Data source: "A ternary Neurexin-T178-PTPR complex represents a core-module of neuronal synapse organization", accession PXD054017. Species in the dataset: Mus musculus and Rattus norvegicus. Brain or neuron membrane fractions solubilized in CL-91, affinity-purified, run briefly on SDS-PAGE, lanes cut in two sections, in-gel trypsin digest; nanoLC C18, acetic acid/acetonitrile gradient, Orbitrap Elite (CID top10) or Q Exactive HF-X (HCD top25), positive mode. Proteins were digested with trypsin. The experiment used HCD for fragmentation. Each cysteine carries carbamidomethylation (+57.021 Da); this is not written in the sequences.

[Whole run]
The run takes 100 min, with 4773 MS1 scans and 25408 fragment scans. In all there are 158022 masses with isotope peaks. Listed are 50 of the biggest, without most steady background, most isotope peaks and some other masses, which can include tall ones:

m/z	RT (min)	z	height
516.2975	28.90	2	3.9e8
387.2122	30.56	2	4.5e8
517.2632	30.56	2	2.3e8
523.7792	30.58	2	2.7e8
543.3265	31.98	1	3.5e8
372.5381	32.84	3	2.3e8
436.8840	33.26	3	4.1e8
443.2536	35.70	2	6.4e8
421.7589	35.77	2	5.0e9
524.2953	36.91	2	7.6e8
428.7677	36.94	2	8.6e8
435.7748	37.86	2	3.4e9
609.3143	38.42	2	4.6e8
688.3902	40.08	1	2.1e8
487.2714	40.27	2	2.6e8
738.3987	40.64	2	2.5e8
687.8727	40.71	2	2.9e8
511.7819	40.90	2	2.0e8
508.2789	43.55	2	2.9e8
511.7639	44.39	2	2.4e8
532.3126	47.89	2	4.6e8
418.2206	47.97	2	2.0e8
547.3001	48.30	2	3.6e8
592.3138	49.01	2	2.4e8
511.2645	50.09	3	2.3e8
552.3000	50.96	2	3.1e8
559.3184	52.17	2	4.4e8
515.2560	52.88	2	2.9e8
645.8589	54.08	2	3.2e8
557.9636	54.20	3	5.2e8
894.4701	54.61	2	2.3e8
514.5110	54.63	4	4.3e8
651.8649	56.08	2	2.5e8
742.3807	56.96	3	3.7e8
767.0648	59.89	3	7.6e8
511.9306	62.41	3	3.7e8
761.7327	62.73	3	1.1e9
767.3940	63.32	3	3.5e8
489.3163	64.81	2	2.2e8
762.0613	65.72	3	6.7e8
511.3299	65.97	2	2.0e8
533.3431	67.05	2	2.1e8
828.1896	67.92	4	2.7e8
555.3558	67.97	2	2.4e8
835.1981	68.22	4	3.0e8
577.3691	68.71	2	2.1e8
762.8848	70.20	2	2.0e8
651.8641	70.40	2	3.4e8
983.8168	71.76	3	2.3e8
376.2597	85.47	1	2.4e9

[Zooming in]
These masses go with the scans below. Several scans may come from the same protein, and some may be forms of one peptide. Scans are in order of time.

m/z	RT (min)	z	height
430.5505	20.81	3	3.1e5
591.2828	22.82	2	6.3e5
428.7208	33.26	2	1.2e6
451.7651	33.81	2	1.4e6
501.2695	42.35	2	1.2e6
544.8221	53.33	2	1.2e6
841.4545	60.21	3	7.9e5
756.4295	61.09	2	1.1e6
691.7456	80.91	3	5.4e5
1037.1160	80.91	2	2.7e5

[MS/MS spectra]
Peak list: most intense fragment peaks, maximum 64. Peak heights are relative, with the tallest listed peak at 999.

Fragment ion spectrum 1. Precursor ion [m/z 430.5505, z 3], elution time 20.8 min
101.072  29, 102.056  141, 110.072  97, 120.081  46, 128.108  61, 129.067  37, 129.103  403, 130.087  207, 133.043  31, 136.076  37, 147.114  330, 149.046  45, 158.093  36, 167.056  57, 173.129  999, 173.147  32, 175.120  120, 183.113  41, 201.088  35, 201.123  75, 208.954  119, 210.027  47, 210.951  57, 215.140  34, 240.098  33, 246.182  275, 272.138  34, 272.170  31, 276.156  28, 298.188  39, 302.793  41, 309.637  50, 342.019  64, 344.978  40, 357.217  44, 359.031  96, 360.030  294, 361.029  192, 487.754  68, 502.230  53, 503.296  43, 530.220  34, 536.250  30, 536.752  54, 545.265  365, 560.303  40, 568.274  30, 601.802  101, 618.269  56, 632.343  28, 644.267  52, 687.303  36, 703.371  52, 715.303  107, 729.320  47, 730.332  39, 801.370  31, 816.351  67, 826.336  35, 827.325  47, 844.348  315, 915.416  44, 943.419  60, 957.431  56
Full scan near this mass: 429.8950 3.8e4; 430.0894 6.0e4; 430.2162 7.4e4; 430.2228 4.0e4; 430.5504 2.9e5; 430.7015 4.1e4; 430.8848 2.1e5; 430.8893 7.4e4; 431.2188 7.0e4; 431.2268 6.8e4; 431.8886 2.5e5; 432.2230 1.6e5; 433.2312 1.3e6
Interpreted peaks: {"147.114": "y1", "246.182": "y2", "560.303": "y5", "487.754": "y8^2", "545.265": "y9^2", "601.802": "y10^2", "201.123": "b2", "730.332": "b6", "915.416": "b8", "129.103": "y1-H2O", "130.087": "y1-NH3", "357.217": "y3-H2O", "272.138": "y5-NH3^2", "801.370": "y7-NH3", "536.250": "y9-H2O^2", "536.752": "y9-NH3^2", "183.113": "b2-H2O", "173.129": "a2", "201.088": "int AE", "530.220": "int DREE", "102.056": "imm E"}
Ranking: {"SLDREENAEVK": 0.99}

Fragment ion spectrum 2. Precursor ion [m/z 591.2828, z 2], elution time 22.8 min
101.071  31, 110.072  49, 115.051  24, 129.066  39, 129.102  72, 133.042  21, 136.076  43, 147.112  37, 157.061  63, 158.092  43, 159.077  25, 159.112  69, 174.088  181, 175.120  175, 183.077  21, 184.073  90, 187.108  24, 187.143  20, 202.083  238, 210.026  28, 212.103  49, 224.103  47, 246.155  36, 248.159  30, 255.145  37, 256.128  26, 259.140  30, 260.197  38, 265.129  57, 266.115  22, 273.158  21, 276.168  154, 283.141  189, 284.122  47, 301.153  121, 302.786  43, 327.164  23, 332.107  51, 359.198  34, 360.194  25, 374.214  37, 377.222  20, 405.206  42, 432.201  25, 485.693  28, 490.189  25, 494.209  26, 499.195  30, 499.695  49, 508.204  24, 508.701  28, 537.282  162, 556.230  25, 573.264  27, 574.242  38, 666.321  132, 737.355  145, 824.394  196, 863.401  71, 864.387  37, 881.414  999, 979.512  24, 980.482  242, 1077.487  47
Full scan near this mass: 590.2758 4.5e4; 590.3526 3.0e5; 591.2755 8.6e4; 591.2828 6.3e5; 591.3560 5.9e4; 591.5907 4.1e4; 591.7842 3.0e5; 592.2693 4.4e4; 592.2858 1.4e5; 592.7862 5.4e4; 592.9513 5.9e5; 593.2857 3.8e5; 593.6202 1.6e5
Interpreted peaks: {"175.120": "y1", "246.155": "y2", "374.214": "y3", "537.282": "y4", "666.321": "y5", "737.355": "y6", "824.394": "y7", "881.414": "y8", "980.482": "y9", "202.083": "b2", "301.153": "b3", "158.092": "y1-NH3", "863.401": "y8-H2O", "864.387": "y8-NH3", "432.201": "y8-H2O^2", "184.073": "b2-H2O", "283.141": "b3-H2O", "284.122": "b3-NH3", "174.088": "a2", "273.158": "a3", "159.077": "int SA", "159.112": "int SV-CO", "187.108": "int SV", "101.071": "imm Q", "136.076": "imm Y"}
Ranking: {"NSVGSAEYQAR": 0.99}

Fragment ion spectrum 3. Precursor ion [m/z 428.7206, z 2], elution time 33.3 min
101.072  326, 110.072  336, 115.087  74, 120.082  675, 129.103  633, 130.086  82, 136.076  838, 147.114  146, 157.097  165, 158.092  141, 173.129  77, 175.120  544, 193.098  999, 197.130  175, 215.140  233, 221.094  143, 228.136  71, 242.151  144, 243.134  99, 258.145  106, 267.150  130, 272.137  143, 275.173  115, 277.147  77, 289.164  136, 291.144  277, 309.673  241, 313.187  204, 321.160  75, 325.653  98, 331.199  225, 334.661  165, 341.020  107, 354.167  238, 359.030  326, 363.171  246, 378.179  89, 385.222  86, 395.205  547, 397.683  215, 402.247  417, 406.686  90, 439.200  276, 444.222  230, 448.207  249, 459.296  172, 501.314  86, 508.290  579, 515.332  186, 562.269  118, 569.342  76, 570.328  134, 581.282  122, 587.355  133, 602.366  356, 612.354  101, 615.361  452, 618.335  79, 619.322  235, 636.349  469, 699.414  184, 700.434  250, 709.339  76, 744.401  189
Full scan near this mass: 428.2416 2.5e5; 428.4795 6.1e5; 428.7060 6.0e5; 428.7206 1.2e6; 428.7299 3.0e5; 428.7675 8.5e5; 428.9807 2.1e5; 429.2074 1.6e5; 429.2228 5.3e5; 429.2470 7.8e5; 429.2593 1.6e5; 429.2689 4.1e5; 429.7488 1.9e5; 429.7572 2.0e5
Interpreted peaks: {"175.120": "y1", "395.205": "y3", "508.290": "y4", "636.349": "y5", "221.094": "b2", "158.092": "y1-NH3", "378.179": "y3-NH3", "619.322": "y5-NH3", "444.222": "b4-H2O", "193.098": "a2", "321.160": "a3", "101.072": "imm Q", "136.076": "imm Y"}
Ranking: {"GYQIGYR": 0.98}
Likely co-fragmented peptide: LENVLNR (2+), giving b2 243.134, y2 289.164, y3 402.247, y4 501.314, y5 615.361, y6 744.401

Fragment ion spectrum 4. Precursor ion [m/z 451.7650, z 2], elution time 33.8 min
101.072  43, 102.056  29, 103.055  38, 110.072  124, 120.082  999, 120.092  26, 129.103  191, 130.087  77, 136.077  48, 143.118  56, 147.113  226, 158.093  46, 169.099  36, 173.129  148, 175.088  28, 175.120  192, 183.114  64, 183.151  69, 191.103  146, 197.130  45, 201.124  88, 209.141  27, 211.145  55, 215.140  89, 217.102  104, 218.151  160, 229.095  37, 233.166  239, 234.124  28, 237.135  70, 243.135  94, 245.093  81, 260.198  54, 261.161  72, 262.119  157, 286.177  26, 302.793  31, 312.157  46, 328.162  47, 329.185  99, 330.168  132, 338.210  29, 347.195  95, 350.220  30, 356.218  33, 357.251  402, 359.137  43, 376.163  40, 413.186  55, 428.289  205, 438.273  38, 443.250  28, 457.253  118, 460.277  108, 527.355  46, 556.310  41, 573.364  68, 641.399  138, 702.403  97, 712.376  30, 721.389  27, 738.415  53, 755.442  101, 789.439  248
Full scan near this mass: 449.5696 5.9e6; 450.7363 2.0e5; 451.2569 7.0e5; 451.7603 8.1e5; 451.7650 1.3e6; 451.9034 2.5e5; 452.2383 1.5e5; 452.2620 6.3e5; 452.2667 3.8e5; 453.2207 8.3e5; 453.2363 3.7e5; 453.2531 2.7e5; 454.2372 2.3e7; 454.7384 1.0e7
Interpreted peaks: {"147.113": "y1", "218.151": "y2", "347.195": "y3", "460.277": "y4", "573.364": "y5", "702.403": "y6", "789.439": "y7", "201.124": "b2", "330.168": "b3", "443.250": "b4", "129.103": "y1-H2O", "130.087": "y1-NH3", "329.185": "y3-H2O", "183.114": "b2-H2O", "312.157": "b3-H2O", "173.129": "a2", "338.210": "int EII-H2O", "356.218": "int EII", "102.056": "imm E"}
Ranking: {"ISEIIEAK": 0.99}
Likely co-fragmented peptide: FNNVAPLK (2+), giving y2 260.198, b2 262.119, y3 357.251, b3 376.163, y4 428.289, y5 527.355, y6 641.399, y7 755.442

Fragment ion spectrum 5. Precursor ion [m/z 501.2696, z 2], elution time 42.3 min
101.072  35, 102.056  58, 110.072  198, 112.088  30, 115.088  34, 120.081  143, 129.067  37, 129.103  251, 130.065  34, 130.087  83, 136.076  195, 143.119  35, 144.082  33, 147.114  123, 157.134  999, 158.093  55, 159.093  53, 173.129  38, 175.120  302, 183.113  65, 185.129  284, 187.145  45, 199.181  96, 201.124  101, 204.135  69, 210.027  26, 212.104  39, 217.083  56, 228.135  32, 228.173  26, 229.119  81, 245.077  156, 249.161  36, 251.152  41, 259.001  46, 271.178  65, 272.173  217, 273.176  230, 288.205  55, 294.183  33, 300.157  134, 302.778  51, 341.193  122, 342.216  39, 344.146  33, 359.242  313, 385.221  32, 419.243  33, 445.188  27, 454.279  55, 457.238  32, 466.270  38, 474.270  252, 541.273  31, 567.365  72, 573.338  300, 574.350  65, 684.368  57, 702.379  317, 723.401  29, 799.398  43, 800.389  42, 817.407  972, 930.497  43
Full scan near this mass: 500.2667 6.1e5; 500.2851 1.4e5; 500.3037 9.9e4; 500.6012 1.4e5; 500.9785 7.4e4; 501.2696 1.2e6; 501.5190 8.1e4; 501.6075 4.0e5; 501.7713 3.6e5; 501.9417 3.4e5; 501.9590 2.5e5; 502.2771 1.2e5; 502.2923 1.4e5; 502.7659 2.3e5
Interpreted peaks: {"175.120": "y1", "288.205": "y2", "359.242": "y3", "474.270": "y4", "573.338": "y5", "702.379": "y6", "817.407": "y7", "930.497": "y8", "185.129": "b2", "300.157": "b3", "158.093": "y1-NH3", "271.178": "y2-NH3", "342.216": "y3-NH3", "457.238": "y4-NH3", "684.368": "y6-H2O", "799.398": "y7-H2O", "800.389": "y7-NH3", "157.134": "a2", "201.124": "int LD-CO", "217.083": "int DE-CO", "229.119": "int LD", "245.077": "int DE", "344.146": "int DEV", "102.056": "imm E", "112.088": "imm R-NH3"}
Ranking: {"ALDEVDALR": 0.99}

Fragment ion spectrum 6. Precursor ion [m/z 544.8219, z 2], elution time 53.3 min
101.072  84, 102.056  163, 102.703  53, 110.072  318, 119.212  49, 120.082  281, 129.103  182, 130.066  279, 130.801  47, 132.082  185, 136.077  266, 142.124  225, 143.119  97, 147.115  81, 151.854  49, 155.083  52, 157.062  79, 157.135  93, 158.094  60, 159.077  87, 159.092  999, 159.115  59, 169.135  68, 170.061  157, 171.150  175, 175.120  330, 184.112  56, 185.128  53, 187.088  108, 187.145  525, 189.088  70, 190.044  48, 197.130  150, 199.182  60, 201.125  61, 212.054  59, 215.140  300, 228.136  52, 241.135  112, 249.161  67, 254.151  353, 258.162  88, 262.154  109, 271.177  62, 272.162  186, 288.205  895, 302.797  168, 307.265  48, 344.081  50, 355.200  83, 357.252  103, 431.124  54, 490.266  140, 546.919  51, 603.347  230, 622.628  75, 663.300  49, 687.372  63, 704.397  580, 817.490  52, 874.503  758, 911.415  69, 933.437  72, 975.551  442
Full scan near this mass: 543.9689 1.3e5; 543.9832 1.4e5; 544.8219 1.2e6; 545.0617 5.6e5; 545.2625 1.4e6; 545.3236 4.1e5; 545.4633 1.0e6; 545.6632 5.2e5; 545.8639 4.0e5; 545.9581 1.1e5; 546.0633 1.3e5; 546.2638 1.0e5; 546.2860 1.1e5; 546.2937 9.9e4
Interpreted peaks: {"175.120": "y1", "288.205": "y2", "490.266": "y4", "603.347": "y5", "704.397": "y6", "817.490": "y7", "874.503": "y8", "975.551": "y9", "215.140": "b2", "272.162": "b3", "158.094": "y1-NH3", "271.177": "y2-NH3", "687.372": "y6-NH3", "197.130": "b2-H2O", "254.151": "b3-H2O", "187.145": "a2", "159.077": "int TG", "201.125": "int IS"}
Ranking: {"ITGLTISDLR": 0.99}

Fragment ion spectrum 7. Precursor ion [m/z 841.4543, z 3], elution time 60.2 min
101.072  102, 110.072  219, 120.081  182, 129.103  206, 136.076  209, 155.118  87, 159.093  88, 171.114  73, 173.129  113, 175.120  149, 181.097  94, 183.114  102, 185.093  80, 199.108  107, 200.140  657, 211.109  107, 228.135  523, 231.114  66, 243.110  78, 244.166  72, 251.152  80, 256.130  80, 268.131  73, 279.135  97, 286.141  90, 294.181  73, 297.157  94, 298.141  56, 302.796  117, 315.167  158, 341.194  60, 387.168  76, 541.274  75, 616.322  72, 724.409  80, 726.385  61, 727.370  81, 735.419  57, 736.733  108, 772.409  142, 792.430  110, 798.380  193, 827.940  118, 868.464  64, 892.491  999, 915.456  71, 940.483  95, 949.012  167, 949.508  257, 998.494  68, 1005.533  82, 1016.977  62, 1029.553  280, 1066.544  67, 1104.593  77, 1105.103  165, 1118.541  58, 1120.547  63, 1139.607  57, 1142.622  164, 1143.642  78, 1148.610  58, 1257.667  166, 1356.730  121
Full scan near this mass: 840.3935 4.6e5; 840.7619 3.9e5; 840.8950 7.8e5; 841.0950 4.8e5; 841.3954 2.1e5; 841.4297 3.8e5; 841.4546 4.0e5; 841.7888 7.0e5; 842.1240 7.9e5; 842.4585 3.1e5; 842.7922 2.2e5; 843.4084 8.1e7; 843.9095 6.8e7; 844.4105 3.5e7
Interpreted peaks: {"175.120": "y1", "724.409": "y6", "892.491": "y8", "1029.553": "y9", "1142.622": "y10", "1257.667": "y11", "1356.730": "y12", "735.419": "y13^2", "792.430": "y14^2", "827.940": "y15^2", "949.012": "y17^2", "1005.533": "y18^2", "1104.593": "y20^2", "736.733": "y20^3", "228.135": "b2", "315.167": "b3", "868.464": "b8", "940.483": "y17-NH3^2", "1139.607": "y21-NH3^2", "211.109": "b2-NH3", "297.157": "b3-H2O", "298.141": "b3-NH3", "1148.610": "b11-H2O", "200.140": "a2", "171.114": "int PT-CO", "181.097": "int PT-H2O", "185.093": "int SP", "199.108": "int PT", "243.110": "int NQ", "251.152": "int LH", "256.130": "int PAS", "268.131": "int SPT-H2O", "286.141": "int SPT", "101.072": "imm Q", "110.072": "imm H", "136.076": "imm Y", "949.508": "y17^2 isotope", "1105.103": "y20^2 isotope"}
Ranking: {"NISPTINQANIVDLHPASVYSIR": 0.99}

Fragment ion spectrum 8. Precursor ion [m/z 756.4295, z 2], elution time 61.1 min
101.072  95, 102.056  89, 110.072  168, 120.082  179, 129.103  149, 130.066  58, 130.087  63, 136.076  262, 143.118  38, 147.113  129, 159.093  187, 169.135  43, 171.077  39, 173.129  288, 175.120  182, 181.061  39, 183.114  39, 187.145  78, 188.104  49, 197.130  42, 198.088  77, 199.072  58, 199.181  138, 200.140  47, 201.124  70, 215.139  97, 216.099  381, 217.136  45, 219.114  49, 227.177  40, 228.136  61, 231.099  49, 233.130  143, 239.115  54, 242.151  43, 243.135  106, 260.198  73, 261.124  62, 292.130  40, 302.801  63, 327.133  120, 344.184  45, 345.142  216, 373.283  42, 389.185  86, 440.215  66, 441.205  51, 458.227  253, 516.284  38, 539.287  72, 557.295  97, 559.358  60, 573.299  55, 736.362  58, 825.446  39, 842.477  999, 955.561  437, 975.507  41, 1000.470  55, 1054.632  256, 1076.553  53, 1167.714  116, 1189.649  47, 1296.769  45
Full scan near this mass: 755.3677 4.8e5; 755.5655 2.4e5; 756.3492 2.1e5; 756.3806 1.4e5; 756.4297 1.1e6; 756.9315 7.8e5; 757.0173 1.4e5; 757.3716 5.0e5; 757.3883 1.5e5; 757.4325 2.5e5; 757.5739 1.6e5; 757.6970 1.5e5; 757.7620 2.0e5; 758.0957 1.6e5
Interpreted peaks: {"175.120": "y1", "559.358": "y5", "842.477": "y8", "955.561": "y9", "1054.632": "y10", "1167.714": "y11", "1296.769": "y12", "216.099": "b2", "345.142": "b3", "458.227": "b4", "557.295": "b5", "825.446": "y8-NH3", "198.088": "b2-H2O", "199.072": "b2-NH3", "327.133": "b3-H2O", "440.215": "b4-H2O", "441.205": "b4-NH3", "539.287": "b5-H2O", "188.104": "a2", "173.129": "int IS-CO", "183.114": "int IS-H2O", "201.124": "int IS", "215.139": "int EL-CO", "231.099": "int TE", "243.135": "int EL", "344.184": "int TEL", "102.056": "imm E"}
Ranking: {"NTELVLPGEAISIR": 0.99}

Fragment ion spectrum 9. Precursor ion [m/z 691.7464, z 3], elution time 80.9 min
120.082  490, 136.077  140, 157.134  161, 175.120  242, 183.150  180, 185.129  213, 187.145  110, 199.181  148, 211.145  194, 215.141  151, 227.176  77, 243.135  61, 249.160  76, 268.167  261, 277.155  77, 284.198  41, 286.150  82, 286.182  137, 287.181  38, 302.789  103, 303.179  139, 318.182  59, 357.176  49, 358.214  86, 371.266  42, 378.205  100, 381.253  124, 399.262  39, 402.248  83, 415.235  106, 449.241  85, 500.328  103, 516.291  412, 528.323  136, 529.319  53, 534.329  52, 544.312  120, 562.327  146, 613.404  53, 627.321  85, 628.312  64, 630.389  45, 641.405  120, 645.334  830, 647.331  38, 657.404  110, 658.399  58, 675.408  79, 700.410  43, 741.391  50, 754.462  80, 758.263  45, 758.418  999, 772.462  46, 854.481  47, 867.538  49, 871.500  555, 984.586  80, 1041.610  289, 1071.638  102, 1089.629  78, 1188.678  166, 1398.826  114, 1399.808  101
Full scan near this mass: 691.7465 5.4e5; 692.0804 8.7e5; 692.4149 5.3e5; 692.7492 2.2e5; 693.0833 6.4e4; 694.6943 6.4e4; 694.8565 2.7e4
Interpreted peaks: {"175.120": "y1", "303.179": "y2", "402.248": "y3", "516.291": "y4", "645.334": "y5", "758.418": "y6", "871.500": "y7", "984.586": "y8", "1041.610": "y9", "1188.678": "y10", "1398.826": "y12", "185.129": "b2", "399.262": "b4", "562.327": "b5", "675.408": "b6", "772.462": "b7", "1089.629": "b10", "286.150": "y2-NH3", "627.321": "y5-H2O", "628.312": "y5-NH3", "741.391": "y6-NH3", "854.481": "y7-NH3", "268.167": "b3-H2O", "381.253": "b4-H2O", "544.312": "b5-H2O", "657.404": "b6-H2O", "867.538": "b8-H2O", "157.134": "a2", "371.266": "a4", "534.329": "a5", "183.150": "int LP-CO", "187.145": "int TL-CO", "199.181": "int LL-CO", "211.145": "int LP", "215.141": "int TL", "227.176": "int LL", "243.135": "int IE", "249.160": "int LY-CO", "277.155": "int LY", "284.198": "int GLL", "318.182": "int LFG", "357.176": "int IEN", "358.214": "int PLF", "378.205": "int TLY", "415.235": "int PLFG", "449.241": "int ATLY", "528.323": "int PLFGL", "641.405": "int PLFGLL", "120.082": "imm F", "136.077": "imm Y"}
Ranking: {"IATLYLPLFGLLIENVQR": 0.99}

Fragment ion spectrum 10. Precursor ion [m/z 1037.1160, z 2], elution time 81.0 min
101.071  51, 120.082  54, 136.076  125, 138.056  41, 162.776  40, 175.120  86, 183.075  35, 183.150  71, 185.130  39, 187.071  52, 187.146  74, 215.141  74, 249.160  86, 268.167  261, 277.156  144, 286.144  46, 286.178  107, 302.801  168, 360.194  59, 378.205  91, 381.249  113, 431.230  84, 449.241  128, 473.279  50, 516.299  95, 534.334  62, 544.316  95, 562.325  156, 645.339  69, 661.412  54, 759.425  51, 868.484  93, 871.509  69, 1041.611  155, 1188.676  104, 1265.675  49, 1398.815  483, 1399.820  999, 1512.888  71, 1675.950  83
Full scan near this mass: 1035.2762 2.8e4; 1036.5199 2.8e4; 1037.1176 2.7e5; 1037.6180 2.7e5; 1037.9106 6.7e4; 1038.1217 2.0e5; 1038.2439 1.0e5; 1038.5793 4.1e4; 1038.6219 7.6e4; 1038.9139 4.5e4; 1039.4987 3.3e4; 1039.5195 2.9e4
The same neutral mass as scan 9, at another charge and at about the same time. Recurring here: scan 9's b5, y1, y4, y5, y7, y9, y10 and y12.
Interpreted peaks: {"175.120": "y1", "516.299": "y4", "645.339": "y5", "871.509": "y7", "1041.611": "y9", "1188.676": "y10", "1398.815": "y12", "185.130": "b2", "286.178": "b3", "562.325": "b5", "268.167": "b3-H2O", "381.249": "b4-H2O", "544.316": "b5-H2O", "534.334": "a5", "187.146": "int TL-CO", "215.141": "int TL", "249.160": "int LY-CO", "277.156": "int LY", "360.194": "int TLY-H2O", "378.205": "int TLY", "449.241": "int ATLY", "101.071": "imm Q", "120.082": "imm F", "136.076": "imm Y"}
Ranking: {"IATLYLPLFGLLIENVQR": 0.98}

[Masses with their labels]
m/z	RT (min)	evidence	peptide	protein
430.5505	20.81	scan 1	SLDREENAEVK	Pcdha2
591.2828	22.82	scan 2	NSVGSAEYQAR	Dscaml1
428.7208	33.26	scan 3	GYQIGYR	Dscaml1 (or a close relative)
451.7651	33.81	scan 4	ISEIIEAK	Dscaml1 (or a close relative)
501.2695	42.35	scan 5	ALDEVDALR	Pcdha2
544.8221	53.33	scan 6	ITGLTISDLR	Dscaml1
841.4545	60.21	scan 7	NISPTINQANIVDLHPASVYSIR	Dscaml1
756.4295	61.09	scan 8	NTELVLPGEAISIR	Dscaml1
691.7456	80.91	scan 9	IATLYLPLFGLLIENVQR	Dock9
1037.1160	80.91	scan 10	IATLYLPLFGLLIENVQR	Dock9

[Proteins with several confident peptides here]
- Scans 1 and 5: 2 peptides of Cadherin-related neuronal receptor 2 (Pcdha2, Q767J0, Rattus norvegicus). These scans cover residues 199-209 and 635-643 of its 948 residues.
- Scans 2, 3, 4, 6, 7 and 8: 6 peptides of Cell adhesion molecule DSCAML1 (Dscaml1, Q4VA61, Mus musculus). These scans cover residues 276-285, 351-364, 489-499, 939-961, 1021-1027 and 1466-1473 of its 2053 residues. 2 of the peptides could also come from a close relative.